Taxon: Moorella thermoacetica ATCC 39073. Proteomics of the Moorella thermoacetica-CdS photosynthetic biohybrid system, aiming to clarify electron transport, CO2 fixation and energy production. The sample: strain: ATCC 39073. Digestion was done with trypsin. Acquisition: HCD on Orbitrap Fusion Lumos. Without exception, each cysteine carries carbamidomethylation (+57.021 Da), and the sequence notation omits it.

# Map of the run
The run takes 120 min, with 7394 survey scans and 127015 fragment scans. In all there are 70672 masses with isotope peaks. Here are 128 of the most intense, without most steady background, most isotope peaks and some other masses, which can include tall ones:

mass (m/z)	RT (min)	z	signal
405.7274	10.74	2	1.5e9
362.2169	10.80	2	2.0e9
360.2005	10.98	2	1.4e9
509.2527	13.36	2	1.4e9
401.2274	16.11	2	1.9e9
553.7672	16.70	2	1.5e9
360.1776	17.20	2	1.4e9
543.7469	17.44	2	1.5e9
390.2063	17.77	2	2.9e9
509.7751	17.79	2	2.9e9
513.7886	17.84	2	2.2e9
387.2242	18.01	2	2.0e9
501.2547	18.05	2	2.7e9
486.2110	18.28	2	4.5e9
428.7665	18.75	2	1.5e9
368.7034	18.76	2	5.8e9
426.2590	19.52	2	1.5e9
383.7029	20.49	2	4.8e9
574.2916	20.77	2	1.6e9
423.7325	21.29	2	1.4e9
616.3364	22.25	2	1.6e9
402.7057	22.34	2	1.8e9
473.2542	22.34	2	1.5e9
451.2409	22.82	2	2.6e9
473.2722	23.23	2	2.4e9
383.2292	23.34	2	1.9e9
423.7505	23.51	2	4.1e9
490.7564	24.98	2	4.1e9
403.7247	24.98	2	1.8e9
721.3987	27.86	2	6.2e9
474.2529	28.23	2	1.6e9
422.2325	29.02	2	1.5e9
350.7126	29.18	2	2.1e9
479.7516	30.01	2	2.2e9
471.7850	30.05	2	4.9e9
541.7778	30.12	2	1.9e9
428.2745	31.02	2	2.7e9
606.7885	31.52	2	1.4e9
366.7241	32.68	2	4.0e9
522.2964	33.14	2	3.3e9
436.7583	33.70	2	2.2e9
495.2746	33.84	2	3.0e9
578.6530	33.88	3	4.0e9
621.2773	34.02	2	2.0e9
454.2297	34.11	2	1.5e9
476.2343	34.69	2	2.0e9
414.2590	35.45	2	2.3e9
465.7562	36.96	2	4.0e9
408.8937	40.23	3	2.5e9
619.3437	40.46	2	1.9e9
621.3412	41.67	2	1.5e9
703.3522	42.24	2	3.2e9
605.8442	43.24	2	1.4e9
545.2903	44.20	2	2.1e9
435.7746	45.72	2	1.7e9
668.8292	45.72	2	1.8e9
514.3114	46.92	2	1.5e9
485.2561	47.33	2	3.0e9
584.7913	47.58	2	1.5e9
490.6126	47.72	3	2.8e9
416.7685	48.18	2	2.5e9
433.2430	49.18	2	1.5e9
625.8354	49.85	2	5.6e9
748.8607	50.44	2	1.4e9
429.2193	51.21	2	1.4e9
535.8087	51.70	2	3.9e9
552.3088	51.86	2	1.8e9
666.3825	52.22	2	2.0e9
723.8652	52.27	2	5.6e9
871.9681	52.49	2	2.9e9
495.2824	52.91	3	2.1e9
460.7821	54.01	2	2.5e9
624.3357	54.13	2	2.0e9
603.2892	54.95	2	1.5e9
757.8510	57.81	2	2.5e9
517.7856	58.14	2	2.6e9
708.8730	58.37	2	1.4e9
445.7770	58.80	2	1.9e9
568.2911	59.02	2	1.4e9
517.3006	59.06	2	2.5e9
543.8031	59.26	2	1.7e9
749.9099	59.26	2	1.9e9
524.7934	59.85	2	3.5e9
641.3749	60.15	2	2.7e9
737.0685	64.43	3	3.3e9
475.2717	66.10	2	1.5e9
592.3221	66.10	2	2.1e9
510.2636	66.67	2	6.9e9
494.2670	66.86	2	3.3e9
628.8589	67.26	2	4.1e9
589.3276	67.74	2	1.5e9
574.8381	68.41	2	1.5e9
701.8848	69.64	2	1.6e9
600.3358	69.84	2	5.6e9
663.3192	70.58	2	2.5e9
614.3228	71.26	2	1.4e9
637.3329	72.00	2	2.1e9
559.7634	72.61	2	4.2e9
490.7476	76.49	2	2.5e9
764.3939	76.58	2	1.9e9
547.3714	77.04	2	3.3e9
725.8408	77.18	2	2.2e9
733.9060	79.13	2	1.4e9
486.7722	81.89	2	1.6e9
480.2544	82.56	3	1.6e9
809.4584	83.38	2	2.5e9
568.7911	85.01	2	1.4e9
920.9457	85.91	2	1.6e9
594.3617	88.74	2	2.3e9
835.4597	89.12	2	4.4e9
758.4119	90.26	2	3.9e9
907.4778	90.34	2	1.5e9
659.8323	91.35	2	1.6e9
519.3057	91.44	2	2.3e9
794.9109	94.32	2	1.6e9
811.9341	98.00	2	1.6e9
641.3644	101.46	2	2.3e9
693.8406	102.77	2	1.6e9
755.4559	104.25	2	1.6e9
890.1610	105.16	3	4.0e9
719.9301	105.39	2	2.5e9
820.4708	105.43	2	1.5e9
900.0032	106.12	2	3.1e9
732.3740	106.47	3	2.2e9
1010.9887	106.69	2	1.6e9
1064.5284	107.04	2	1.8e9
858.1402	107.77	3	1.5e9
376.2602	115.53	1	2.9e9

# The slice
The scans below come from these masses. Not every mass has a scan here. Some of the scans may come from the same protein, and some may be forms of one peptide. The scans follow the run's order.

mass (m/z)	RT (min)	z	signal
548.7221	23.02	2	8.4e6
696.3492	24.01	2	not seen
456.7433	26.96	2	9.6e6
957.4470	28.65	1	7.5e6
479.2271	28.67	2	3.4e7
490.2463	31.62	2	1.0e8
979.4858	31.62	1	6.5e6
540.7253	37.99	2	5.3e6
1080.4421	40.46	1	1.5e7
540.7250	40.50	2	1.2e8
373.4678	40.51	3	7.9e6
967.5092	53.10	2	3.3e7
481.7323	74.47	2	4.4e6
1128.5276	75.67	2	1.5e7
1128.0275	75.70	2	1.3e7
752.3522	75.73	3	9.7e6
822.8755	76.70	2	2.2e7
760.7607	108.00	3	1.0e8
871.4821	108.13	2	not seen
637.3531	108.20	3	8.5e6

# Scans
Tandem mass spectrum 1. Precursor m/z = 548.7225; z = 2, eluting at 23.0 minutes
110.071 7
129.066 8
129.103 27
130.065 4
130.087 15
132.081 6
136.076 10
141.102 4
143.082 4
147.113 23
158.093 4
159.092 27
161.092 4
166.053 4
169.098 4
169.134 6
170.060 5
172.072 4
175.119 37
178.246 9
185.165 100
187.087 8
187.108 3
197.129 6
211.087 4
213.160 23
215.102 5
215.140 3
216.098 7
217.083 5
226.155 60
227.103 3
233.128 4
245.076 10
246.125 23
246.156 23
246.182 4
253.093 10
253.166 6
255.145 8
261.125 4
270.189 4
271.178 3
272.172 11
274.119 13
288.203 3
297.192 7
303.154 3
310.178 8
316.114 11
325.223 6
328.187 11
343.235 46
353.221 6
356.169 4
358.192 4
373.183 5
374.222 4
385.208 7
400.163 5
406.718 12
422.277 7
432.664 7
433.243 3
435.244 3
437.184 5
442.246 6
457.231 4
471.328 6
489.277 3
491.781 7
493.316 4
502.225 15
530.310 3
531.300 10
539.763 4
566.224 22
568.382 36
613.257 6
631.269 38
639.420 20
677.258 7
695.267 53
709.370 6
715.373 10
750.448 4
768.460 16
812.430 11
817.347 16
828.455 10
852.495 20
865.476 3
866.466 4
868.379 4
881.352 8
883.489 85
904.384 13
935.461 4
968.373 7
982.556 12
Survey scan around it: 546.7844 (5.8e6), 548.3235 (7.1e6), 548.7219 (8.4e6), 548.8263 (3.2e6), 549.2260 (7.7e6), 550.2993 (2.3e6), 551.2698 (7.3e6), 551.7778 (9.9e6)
Peptide: GASWEEM(ox)DR (confidence 0.99)
Assigned peaks:
695.27: y5
631.27: y5-64
175.12: y1
159.09: Imm-W
566.22: y4
817.35: y6-64
502.23: y4-64
904.38: y7-64
881.35: y6
129.07: b2
968.37: y7
432.66: y6-17^2+
677.26: y5-18
216.10: b3
437.18: y3
373.18: y3-64
158.09: y1-17

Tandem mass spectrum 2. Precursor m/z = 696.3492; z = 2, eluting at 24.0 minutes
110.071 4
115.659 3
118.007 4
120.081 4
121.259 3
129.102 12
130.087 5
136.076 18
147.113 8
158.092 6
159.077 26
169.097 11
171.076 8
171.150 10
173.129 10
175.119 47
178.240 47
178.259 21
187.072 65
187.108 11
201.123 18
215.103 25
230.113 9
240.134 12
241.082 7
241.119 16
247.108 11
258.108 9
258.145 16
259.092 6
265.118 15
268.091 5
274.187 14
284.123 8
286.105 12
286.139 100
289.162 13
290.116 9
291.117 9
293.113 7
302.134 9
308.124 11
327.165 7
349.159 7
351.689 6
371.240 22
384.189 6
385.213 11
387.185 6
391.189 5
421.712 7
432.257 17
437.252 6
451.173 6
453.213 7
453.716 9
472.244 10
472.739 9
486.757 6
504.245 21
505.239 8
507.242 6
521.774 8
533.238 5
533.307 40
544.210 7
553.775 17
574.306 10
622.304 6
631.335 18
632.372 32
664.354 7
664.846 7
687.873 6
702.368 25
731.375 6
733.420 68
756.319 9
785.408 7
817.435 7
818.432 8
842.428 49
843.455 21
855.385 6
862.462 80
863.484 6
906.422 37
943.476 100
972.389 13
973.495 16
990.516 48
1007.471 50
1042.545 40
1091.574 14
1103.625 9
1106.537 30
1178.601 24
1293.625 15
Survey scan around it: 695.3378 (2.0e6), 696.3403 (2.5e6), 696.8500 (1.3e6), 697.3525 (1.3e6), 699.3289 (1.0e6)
Peptide: DAVVTGM(ox)AGHYVR (confidence 0.90)
Assigned peaks:
943.48: y9-64
286.14: b3
187.07: b2
1007.47: y9
842.43: y8-64
175.12: y1
1042.55: y10-64
906.42: y8
1106.54: y10
159.08: a2
702.37: y6
504.25: y9^2+
136.08: Imm-Y
631.34: y5
553.78: y10^2+
258.15: a3
274.19: y2
385.21: b4
472.24: y9-64^2+
574.31: y4
453.72: y8^2+
521.77: y10-64^2+
785.41: y7-64
437.25: y3
158.09: y1-17
351.69: y6^2+
110.07: Imm-H

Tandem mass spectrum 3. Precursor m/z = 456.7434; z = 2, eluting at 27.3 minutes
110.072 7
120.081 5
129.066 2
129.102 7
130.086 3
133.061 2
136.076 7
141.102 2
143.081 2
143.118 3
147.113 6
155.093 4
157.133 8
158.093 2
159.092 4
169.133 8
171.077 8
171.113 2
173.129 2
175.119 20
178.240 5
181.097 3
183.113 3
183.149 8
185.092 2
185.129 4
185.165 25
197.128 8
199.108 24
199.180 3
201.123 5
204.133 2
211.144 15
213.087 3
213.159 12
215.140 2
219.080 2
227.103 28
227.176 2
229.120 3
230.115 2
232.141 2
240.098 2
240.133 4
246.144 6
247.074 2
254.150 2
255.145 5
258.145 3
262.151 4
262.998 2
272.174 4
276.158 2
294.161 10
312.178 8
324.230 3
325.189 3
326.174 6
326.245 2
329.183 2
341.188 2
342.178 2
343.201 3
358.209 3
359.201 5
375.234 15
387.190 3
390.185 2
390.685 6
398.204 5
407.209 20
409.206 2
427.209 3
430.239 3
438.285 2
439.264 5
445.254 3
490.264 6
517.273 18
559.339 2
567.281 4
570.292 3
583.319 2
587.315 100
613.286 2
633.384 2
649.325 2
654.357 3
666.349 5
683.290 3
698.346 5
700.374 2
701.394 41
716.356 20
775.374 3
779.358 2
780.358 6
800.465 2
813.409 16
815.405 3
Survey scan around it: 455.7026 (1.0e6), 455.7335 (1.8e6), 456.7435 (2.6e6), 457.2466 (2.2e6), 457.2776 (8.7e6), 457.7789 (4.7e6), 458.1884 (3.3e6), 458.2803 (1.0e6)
Peptide: VPEPDLSR (confidence 0.99)
Assigned peaks:
587.32: y5
175.12: y1
407.21: y7^2+
716.36: y6
813.41: y7
375.23: y3
294.16: y5^2+
197.13: b2
169.13: a2
326.17: b3
490.26: y4
698.35: y6-18
398.20: y7-18^2+
262.15: y2
358.21: y3-17
570.29: y5-17
158.09: y1-17
Probable second peptide in the scan: LVLASASPR/2 at m/z 457.28, with b2 213.16, y2 272.17, b3 326.25, y3 359.20, y4 430.24, y5 517.27, y7 701.39, y8 800.47

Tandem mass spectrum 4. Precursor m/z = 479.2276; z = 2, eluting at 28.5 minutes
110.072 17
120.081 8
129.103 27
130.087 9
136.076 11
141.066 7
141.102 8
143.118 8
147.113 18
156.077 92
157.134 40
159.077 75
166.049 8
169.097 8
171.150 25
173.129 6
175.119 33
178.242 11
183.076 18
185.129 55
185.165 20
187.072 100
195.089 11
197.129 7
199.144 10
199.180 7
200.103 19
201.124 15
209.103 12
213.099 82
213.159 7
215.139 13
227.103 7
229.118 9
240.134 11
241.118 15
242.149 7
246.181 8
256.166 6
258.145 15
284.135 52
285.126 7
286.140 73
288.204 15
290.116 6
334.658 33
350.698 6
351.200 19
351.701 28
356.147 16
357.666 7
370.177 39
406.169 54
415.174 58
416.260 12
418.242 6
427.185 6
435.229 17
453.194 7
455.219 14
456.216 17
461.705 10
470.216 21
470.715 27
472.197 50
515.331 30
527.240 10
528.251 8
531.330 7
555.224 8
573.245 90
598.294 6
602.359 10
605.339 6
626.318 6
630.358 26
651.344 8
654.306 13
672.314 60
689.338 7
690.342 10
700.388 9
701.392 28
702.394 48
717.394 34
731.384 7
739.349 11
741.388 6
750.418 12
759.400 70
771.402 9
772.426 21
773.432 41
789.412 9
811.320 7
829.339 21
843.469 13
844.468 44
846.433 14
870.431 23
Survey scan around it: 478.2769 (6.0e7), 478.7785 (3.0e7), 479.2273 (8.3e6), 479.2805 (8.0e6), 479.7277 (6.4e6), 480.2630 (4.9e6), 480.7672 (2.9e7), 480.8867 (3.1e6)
Peptide: DAVVTGMAGH (confidence 0.99)
Assigned peaks:
187.07: b2
156.08: y1
573.25: y6
213.10: y2
159.08: a2
286.14: b3
672.31: y7
415.17: y4
284.14: y3
472.20: y5
470.72: precursor-17^2+
110.07: Imm-H
258.15: a3
654.31: y7-18
195.09: y2-18
290.12: internal TGM

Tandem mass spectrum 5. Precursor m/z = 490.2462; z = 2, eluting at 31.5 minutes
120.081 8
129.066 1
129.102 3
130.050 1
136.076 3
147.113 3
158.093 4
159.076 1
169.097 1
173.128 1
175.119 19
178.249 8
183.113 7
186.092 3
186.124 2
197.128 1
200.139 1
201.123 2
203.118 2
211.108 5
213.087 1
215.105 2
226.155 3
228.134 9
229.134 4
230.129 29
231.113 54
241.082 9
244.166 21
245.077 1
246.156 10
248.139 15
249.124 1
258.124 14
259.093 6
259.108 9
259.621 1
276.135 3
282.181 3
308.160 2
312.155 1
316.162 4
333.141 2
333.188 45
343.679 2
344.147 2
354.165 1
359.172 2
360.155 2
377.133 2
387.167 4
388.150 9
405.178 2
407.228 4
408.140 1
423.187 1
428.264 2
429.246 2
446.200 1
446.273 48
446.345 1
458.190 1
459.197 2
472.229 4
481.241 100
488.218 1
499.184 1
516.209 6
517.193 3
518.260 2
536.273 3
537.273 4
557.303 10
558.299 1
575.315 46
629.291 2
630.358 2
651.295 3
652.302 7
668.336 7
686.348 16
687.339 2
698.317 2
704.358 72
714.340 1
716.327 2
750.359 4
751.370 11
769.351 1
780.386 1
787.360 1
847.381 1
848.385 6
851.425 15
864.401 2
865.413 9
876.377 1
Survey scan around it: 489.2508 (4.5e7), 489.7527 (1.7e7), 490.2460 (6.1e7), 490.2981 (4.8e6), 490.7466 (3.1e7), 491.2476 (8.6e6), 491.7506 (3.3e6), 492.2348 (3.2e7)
Peptide: QFEELSAR (confidence 0.99)
Assigned peaks:
481.24: precursor-18^2+
704.36: y6
446.27: y4
575.32: y5
333.19: y3
175.12: y1
686.35: y6-18
851.43: y7
248.14: a2
258.12: b2-18
557.30: y5-18
246.16: y2
241.08: internal EE-18
259.11: b2-17
388.15: b3-17
120.08: Imm-F
183.11: internal LS-18
259.09: internal EE
516.21: b4-18
158.09: y1-17
387.17: b3-18
316.16: y3-17
517.19: b4-17
276.14: b2
429.25: y4-17
629.29: b5-18
405.18: b3
201.12: internal LS
428.26: y4-18
716.33: b6-18
343.68: y6-18^2+
173.13: internal LS-28
159.08: internal SA
787.36: b7-18

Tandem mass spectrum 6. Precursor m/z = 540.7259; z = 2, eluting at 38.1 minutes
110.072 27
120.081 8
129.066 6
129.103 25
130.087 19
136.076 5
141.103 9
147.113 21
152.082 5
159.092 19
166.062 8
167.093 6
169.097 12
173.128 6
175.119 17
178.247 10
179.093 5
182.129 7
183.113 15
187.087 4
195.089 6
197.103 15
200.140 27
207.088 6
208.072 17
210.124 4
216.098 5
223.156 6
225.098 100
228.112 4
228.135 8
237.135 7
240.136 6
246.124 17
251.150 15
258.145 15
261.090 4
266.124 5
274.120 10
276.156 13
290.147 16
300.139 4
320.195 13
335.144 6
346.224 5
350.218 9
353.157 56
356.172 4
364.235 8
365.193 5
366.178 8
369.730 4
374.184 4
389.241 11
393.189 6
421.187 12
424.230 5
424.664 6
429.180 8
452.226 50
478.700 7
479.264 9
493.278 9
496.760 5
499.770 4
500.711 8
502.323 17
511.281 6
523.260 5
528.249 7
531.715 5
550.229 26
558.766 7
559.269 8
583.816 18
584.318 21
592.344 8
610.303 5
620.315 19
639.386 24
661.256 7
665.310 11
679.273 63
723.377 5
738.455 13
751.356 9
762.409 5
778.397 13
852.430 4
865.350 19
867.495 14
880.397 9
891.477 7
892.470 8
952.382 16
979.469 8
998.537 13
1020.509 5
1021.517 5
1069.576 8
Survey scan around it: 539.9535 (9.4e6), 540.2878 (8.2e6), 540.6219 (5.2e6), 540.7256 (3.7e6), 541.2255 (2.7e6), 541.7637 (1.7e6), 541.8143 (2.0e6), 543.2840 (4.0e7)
Against scan 1, the neutral mass is about 15.99 Da lighter. The peaks in common include that scan's b2, b3 and y1. Shifted by that mass: scan 1's y3 to 421.19, y4 to 550.23, y5 to 679.27, y6 to 865.35, y7 to 952.38.
Peptide: GASWEEMDR (confidence 0.99)
Assigned peaks:
679.27: y5
550.23: y4
865.35: y6
159.09: Imm-W
175.12: y1
952.38: y7
290.15: y2
421.19: y3
661.26: y5-18
424.66: y6-17^2+
129.07: b2
216.10: b3
531.72: precursor-18^2+
Probable second peptide in the scan: SHQVPAMEVHLIEK/3 at m/z 539.95, with y1 147.11, b2 225.10, y2 276.16, b3 353.16, y3 389.24, b4 452.23, y4 502.32, b6 620.32, y5 639.39, y6 738.46, b7 751.36, y7 867.50, b8 880.40, b9 979.47, y8 998.54, y9 1069.58

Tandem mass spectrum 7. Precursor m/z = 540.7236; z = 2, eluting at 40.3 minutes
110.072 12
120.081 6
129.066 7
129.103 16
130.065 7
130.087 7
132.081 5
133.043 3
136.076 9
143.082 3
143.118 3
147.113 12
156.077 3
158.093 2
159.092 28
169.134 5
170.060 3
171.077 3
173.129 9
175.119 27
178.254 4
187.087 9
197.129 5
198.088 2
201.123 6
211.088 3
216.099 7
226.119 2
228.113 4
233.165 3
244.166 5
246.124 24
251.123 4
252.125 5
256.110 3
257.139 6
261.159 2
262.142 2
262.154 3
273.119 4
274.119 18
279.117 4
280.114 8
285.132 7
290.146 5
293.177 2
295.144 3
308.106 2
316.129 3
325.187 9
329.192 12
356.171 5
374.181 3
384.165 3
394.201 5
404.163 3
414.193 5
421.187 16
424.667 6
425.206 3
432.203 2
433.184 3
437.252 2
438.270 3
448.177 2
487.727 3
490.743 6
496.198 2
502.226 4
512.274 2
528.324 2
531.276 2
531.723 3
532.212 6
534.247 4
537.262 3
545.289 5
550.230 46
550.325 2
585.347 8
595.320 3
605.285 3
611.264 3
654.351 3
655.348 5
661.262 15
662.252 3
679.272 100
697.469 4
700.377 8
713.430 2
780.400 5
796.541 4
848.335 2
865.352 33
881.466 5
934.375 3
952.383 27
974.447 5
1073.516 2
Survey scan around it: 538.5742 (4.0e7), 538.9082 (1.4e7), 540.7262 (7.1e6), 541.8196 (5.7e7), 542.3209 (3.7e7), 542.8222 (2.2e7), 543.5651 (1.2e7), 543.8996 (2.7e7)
Same precursor as scan 6, but 2 min later. Recurring here: scan 6's b3, y1, y2, y3, y4, y5, y6 and y7.
Peptide: GASWEEMDR (confidence 0.99)
Assigned peaks:
679.27: y5
550.23: y4
865.35: y6
159.09: Imm-W
175.12: y1
952.38: y7
246.12: internal SW-28
274.12: internal SW
421.19: y3
661.26: y5-18
129.07: b2
216.10: b3
424.67: y6-17^2+
532.21: precursor-17^2+
290.15: y2
273.12: y2-17
256.11: internal SW-18
433.18: y6^2+
531.72: precursor-18^2+
662.25: y5-17
316.13: internal WE
934.38: y7-18
404.16: y3-17
384.17: b4-18
158.09: y1-17
198.09: b3-18
Probable second peptide in the scan: HFFLVGGCDGAKPGR/3 at m/z 539.94, with y3 329.19, b3 432.20, y5 528.32, b4 545.29, y6 585.35, y7 700.38, y10 974.45, y11 1073.52

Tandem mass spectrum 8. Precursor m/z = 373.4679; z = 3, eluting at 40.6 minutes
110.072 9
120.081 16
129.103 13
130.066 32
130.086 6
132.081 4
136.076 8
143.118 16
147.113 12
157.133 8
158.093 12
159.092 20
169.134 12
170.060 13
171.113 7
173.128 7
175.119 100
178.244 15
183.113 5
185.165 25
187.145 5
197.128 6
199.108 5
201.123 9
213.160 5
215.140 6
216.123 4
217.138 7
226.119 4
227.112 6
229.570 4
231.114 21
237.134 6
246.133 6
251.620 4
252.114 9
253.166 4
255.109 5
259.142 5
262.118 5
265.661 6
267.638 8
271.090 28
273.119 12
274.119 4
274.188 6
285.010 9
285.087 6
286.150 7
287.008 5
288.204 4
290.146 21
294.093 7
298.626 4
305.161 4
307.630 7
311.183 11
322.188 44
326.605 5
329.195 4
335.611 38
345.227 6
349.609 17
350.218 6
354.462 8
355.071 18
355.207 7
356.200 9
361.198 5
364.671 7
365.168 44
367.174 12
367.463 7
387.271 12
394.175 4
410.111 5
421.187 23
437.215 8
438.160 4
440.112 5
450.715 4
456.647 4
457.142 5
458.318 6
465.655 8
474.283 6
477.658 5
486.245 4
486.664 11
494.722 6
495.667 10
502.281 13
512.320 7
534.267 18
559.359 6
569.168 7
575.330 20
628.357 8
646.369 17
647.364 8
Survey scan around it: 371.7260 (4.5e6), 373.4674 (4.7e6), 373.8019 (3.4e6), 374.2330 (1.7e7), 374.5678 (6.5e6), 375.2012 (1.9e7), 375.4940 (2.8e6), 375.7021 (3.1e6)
Relative to scan 6, the neutral mass is about 37.94 Da heavier. Recurring here: scan 6's y1, y2 and y3.
Peptide: GASWEEMDR and a calcium ion in place of two protons (+37.947 Da), position not fixed by the fragments (confidence 0.90)
Assigned peaks:
175.12: y1
421.19: y3
290.15: y2
159.09: Imm-W
273.12: y2-17
158.09: y1-17
486.66: y7-18^2+
495.67: y7^2+
354.46: y8^3+
569.17: b5
367.46: precursor-18^3+

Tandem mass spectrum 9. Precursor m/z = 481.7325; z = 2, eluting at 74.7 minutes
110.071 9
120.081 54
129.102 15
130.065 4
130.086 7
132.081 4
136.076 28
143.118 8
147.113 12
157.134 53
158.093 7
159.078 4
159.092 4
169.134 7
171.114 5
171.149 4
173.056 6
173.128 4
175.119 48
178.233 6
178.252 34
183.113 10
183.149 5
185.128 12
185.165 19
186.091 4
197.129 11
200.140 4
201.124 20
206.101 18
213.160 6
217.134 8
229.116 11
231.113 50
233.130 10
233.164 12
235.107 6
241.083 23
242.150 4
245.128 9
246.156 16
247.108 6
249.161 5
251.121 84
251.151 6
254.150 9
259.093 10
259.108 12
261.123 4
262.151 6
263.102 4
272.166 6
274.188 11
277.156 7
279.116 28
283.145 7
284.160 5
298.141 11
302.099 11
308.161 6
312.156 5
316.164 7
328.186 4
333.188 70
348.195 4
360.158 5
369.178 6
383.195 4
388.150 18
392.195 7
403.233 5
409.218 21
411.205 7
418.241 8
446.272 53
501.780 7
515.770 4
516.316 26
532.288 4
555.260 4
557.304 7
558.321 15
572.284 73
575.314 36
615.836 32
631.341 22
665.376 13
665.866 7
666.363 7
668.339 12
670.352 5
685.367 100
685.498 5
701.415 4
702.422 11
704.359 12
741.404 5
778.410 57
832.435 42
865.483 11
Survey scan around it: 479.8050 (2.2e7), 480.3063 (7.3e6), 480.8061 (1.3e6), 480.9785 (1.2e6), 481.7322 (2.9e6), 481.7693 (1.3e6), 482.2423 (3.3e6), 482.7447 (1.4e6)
Compared with scan 5, this peptide measures about 17.03 Da lighter. Shared peaks include that scan's y1, y2, y3, y4, y5 and y6. Moved by the same mass: that scan's b2 to 259.11, b3 to 388.15.
Peptide: (pyro)-QFEELSAR (confidence 0.99)
Assigned peaks:
333.19: y3
120.08: Imm-F
446.27: y4
231.11: a2
175.12: y1
575.31: y5
388.15: b3
246.16: y2
259.11: b2
704.36: y6
557.30: y5-18
158.09: y1-17
316.16: y3-17
360.16: a3
Probable second peptide in the scan: MFIYFSR/2 at m/z 482.24, with y2 262.15, b2 279.12, y3 409.22, b4 555.26, y4 572.28, y5 685.37, y6 832.44

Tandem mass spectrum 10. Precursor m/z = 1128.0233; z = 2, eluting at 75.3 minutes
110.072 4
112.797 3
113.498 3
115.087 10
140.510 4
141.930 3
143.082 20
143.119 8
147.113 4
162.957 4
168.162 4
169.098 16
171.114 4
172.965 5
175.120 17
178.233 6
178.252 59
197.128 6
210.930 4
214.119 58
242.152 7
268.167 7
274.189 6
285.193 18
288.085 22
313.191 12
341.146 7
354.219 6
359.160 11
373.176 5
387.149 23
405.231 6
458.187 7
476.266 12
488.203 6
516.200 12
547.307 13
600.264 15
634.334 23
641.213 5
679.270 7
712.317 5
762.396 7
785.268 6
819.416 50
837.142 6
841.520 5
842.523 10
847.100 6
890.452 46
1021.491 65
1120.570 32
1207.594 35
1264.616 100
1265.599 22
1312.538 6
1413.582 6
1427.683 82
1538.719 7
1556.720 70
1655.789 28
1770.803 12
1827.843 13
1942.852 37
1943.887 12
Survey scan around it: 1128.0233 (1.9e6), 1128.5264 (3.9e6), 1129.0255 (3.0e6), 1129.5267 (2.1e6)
Peptide: AAAVDGDVEYGSVMAGQSAAMVR (confidence 0.99)
Assigned peaks:
1264.62: y13
1427.68: y14
1556.72: y15
1021.49: y10
214.12: b3
819.42: y8
890.45: y9
1942.85: y19
1207.59: y12
1120.57: y11
1655.79: y16
387.15: internal VDGD
634.33: y6
288.09: internal DGD
143.08: b2
285.19: a4
175.12: y1
600.26: b7
547.31: y5
1827.84: y18
1770.80: y17
476.27: y4
313.19: b4
115.09: a2
143.12: internal AV-28
1538.72: y15-18
242.15: internal AAV
762.40: y7
405.23: y3
274.19: y2
171.11: internal AV

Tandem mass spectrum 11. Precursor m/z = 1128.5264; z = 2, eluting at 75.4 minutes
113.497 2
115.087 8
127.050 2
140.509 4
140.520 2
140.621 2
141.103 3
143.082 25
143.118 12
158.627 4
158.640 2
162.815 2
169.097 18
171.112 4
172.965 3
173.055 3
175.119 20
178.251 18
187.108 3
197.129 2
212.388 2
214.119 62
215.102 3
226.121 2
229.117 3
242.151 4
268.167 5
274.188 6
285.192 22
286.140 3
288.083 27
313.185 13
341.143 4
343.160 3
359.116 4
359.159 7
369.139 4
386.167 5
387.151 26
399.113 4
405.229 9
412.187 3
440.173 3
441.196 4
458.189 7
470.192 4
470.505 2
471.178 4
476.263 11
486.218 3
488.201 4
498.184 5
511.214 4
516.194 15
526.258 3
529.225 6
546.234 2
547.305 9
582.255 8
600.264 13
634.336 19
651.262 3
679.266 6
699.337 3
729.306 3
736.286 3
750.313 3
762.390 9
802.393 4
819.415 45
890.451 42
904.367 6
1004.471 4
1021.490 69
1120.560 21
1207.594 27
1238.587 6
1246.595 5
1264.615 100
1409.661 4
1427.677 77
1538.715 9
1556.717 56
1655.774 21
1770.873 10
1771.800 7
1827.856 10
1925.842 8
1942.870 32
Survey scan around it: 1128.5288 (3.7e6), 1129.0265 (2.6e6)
Peptide: AAAVDGDVEYGSVMAGQSAAMVR at M+1 (confidence 0.99)
Assigned peaks:
1264.62: y13
1427.68: y14
1021.49: y10
214.12: b3
1556.72: y15
819.42: y8
890.45: y9
1942.87: y19
1207.59: y12
288.08: internal DGD
387.15: internal VDGD
143.08: b2
285.19: a4
1120.56: y11
1655.77: y16
175.12: y1
634.34: y6
169.10: internal SV-18
600.26: b7
313.19: b4
143.12: internal AV-28
476.26: y4
1827.86: y18
1538.72: y15-18
405.23: y3
762.39: y7
547.31: y5
115.09: a2
1925.84: y19-17
582.26: b7-18
274.19: y2
1246.60: y13-18
242.15: internal AAV
171.11: internal AV
1004.47: y10-17
1409.66: y14-18
802.39: y8-17
229.12: internal VE
286.14: internal AVD
187.11: internal SV
343.16: internal AVDG
699.34: b8
215.10: internal VD
173.06: internal DG

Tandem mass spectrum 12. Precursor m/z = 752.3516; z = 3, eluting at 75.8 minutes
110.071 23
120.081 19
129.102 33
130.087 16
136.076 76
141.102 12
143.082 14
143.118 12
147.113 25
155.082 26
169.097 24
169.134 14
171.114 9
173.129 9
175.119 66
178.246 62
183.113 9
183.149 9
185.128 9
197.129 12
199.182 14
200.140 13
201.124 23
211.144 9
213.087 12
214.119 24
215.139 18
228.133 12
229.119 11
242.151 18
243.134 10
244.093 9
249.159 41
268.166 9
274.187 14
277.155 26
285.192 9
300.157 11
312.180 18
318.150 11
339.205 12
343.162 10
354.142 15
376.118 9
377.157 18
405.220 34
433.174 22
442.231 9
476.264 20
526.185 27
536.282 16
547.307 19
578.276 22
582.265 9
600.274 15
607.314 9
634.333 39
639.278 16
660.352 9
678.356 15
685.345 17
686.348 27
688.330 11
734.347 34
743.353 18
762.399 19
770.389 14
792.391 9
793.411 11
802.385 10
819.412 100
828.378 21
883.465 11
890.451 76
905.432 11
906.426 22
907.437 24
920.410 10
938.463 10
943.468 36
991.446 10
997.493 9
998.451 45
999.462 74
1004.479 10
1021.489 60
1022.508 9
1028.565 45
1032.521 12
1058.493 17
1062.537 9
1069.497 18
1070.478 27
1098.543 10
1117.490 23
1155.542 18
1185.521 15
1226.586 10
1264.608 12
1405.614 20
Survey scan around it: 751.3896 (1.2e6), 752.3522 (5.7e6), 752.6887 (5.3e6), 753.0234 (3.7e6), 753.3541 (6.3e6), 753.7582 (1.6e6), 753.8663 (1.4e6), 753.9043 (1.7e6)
The same neutral mass as scan 10, at another charge and at about the same time. The peaks in common include that scan's y4, y5, y6, y7, y8, y9, y10 and y13.
Peptide: AAAVDGDVEYGSVMAGQSAAMVR (confidence 0.99)
Assigned peaks:
819.41: y8
890.45: y9
136.08: Imm-Y
175.12: y1
1021.49: y10
634.33: y6
214.12: b3
1117.49: b12-18
828.38: b9
476.26: y4
547.31: y5
762.40: y7
242.15: internal AAV
600.27: b7
143.08: b2
274.19: y2
1264.61: y13
318.15: internal SVM
905.43: y18-18^2+
991.45: b10
802.39: y8-17
343.16: internal AVDG
1004.48: y10-17

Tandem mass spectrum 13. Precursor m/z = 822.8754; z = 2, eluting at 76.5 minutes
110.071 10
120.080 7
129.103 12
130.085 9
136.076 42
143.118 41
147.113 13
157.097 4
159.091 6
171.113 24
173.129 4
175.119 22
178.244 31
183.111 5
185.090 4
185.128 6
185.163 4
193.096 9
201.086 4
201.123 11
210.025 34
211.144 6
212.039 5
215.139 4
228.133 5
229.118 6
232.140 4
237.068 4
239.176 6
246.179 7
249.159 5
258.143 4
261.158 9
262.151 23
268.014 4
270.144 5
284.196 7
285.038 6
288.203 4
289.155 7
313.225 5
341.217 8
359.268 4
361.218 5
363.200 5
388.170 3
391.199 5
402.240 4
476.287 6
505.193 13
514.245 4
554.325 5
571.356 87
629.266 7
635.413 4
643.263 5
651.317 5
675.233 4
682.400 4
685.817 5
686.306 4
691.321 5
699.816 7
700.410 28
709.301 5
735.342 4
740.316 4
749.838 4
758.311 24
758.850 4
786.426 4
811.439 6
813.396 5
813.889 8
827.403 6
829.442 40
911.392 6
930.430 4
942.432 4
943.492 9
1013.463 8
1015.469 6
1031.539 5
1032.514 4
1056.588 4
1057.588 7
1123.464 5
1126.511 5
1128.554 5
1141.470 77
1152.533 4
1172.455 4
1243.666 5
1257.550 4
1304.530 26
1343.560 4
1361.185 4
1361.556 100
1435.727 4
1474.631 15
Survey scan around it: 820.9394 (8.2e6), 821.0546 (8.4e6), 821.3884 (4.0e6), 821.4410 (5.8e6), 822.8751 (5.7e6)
Peptide: unidentified

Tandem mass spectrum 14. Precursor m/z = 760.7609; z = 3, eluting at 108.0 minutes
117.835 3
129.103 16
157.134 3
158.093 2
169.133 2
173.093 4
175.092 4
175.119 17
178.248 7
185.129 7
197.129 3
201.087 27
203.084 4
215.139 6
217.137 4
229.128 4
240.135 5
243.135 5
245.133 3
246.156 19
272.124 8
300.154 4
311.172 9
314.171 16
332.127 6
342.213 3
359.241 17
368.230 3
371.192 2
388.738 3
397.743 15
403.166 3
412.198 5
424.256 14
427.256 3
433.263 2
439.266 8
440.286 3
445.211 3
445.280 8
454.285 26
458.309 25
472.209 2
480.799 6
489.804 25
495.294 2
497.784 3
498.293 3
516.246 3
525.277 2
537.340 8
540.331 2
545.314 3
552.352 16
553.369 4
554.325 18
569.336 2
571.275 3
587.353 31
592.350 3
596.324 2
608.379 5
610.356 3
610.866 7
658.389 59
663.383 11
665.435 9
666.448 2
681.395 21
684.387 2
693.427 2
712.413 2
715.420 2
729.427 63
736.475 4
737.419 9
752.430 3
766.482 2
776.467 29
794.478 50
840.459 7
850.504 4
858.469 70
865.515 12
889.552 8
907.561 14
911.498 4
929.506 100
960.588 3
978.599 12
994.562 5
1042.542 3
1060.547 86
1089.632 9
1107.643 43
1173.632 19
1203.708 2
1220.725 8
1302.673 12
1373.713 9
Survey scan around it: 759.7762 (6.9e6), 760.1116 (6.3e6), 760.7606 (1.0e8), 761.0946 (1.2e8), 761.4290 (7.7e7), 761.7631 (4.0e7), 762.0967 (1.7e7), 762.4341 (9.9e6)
Peptide: EIKPAAAIIAEIMAEAAEVIAR (confidence 0.99)
Assigned peaks:
929.51: y9
1060.55: y10
858.47: y8
729.43: y7
658.39: y6
794.48: b8
1107.64: b11
587.35: y5
776.47: b8-18
201.09: internal AE
454.29: b9^2+
458.31: y4
489.80: b10^2+
681.40: b7
246.16: y2
1173.63: y11
554.33: b11^2+
175.12: y1
359.24: y3
314.17: internal IAE
397.74: b8^2+
907.56: b9
424.26: internal PAAAI
1302.67: y12
978.60: b10
663.38: b7-18
311.17: internal PAAA
1089.63: b11-18
1373.71: y13
537.34: internal PAAAII
1220.73: b12
889.55: b9-18
445.28: b9-18^2+
272.12: internal AEA
610.87: b12^2+
185.13: internal AI
840.46: y8-18
480.80: b10-18^2+
332.13: internal MAE
215.14: a2
243.14: b2
240.14: internal PAA
217.14: internal IM-28
175.09: internal MA-28
173.09: internal AE-28
203.08: internal MA
229.13: y2-17
300.15: internal AEV
911.50: y9-18
245.13: internal IM
427.26: internal IIAE
388.74: b8-18^2+
960.59: b10-18
610.36: b6
342.21: y3-17
1042.54: y10-18
592.35: b6-18
157.13: internal AI-28
368.23: internal KPAA
445.21: internal AEIM
545.31: b11-18^2+
403.17: internal MAEA
569.34: y5-18
1203.71: b12-17
766.48: a8
371.19: internal AAEV
158.09: y1-17

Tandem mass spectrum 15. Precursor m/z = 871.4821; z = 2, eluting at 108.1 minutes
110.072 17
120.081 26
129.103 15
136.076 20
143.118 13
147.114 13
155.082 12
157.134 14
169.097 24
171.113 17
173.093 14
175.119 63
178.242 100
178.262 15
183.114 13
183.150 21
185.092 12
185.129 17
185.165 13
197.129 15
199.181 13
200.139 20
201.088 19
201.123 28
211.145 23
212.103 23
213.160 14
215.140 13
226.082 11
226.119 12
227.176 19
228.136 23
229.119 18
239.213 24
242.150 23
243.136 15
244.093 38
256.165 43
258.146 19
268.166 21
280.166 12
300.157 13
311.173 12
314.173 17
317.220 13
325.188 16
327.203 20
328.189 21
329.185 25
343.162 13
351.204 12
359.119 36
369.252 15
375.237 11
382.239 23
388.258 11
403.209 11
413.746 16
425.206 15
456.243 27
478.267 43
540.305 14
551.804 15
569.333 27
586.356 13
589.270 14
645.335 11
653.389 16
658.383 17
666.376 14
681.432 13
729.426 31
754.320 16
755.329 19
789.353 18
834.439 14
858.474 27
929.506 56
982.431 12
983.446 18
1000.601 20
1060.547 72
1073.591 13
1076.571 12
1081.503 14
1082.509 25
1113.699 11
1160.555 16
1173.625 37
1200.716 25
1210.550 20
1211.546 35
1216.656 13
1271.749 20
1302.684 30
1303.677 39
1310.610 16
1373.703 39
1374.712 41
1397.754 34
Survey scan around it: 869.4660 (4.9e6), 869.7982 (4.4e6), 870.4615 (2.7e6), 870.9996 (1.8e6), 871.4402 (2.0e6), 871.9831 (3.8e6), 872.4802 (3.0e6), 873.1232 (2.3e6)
Compared with scan 14, the neutral mass is about 538.31 Da lighter. The peaks in common include scan 14's y6, y7, y8, y9, y10, y11, y12 and y13. Moved by the same mass: scan 14's b8 to 256.17 (b3 here), b9 to 369.25 (b4 here), b11 to 569.33 (b6 here).
Peptide: AAIIAEIMAEAAEVIAR (confidence 0.99)
Assigned peaks:
1060.55: y10
175.12: y1
929.51: y9
256.17: b3
1374.71: y13 iso1
1303.68: y12 iso1
1373.70: y13
1173.63: y11
729.43: y7
1302.68: y12
569.33: b6
456.24: y9-18^2+
858.47: y8
314.17: internal IAE
658.38: y6
369.25: b4
300.16: internal AEV
343.16: internal AEAA

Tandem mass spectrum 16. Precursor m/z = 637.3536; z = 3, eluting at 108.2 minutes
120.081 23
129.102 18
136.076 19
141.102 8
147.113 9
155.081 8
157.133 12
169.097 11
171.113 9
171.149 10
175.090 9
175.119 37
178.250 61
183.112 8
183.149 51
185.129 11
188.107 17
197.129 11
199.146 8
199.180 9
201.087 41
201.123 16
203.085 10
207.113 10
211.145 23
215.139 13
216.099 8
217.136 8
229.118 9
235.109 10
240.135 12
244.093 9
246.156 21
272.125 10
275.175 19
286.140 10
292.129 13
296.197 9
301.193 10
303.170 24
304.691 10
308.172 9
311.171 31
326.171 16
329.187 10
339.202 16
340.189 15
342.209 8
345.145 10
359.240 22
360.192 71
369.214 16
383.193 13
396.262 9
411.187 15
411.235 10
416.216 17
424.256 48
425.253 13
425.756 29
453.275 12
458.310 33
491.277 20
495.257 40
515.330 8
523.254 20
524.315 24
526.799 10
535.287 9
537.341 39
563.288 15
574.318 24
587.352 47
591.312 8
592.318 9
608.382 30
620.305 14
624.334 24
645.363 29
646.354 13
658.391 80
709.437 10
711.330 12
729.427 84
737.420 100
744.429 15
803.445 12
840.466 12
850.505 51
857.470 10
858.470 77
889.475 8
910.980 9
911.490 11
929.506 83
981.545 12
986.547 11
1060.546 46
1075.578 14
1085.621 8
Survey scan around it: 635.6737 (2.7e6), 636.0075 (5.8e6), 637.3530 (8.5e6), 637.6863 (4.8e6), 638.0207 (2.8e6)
Against scan 15, this peptide measures about 168.09 Da heavier. The peaks in common include scan 15's y1, y6, y7, y8, y9 and y10. Moved by the same mass: that scan's b3 to 424.26 (b5 here), b4 to 537.34 (b6 here), b6 to 737.42 (b8 here).
Peptide: PAAAIIAEIMAEAAEVIAR (confidence 0.99)
Assigned peaks:
737.42: b8
729.43: y7
929.51: y9
658.39: y6
858.47: y8
850.51: b9
424.26: b5
587.35: y5
1060.55: y10
201.09: internal AE
537.34: b6
175.12: y1
458.31: y4
311.17: b4
608.38: b7
359.24: y3
246.16: y2
201.12: internal EV-28
981.55: b10
240.14: b3
157.13: internal AI-28
840.47: y8-18
169.10: b2
911.49: y9-18
185.13: internal AI
203.09: internal MA
272.13: internal AEA
396.26: a5
175.09: internal MA-28
229.12: internal EV
141.10: a2

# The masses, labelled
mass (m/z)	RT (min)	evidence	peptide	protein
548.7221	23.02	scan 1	GASWEEM(ox)DR	Probable nitronate monooxygenase (Q2RJX7)
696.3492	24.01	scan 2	DAVVTGM(ox)AGHYVR	Probable nitronate monooxygenase (Q2RJX7)
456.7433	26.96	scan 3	VPEPDLSR	mtnK
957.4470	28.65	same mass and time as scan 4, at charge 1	DAVVTGMAGH	Probable nitronate monooxygenase (Q2RJX7)
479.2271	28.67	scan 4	DAVVTGMAGH	Probable nitronate monooxygenase (Q2RJX7)
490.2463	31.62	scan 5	QFEELSAR	Probable nitronate monooxygenase (Q2RJX7)
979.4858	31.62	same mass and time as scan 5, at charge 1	QFEELSAR	Probable nitronate monooxygenase (Q2RJX7)
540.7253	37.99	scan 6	GASWEEMDR	Probable nitronate monooxygenase (Q2RJX7)
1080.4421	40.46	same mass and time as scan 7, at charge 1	GASWEEMDR	Probable nitronate monooxygenase (Q2RJX7)
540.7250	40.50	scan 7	GASWEEMDR	Probable nitronate monooxygenase (Q2RJX7)
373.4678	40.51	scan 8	GASWEEMDR + a calcium ion in place of two protons (+37.947 Da) (site open)	Probable nitronate monooxygenase (Q2RJX7)
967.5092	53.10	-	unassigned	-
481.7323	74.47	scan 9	(pyro)-QFEELSAR	Probable nitronate monooxygenase (Q2RJX7)
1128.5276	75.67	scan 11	AAAVDGDVEYGSVMAGQSAAMVR at M+1	Probable nitronate monooxygenase (Q2RJX7)
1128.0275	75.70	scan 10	AAAVDGDVEYGSVMAGQSAAMVR	Probable nitronate monooxygenase (Q2RJX7)
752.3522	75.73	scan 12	AAAVDGDVEYGSVMAGQSAAMVR	Probable nitronate monooxygenase (Q2RJX7)
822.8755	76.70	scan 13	unassigned	-
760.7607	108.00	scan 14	EIKPAAAIIAEIMAEAAEVIAR	Probable nitronate monooxygenase (Q2RJX7)
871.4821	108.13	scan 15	AAIIAEIMAEAAEVIAR	Probable nitronate monooxygenase (Q2RJX7)
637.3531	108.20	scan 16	PAAAIIAEIMAEAAEVIAR	Probable nitronate monooxygenase (Q2RJX7)

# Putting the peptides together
- Scans 1, 2, 4, 5, 6, 7, 8, 9, 10, 11, 12, 14, 15 and 16: 8 peptides of Probable nitronate monooxygenase (Moth_0946, Q2RJX7). These scans cover residues 218-230, 239-255 and 263-307 of its 313 residues.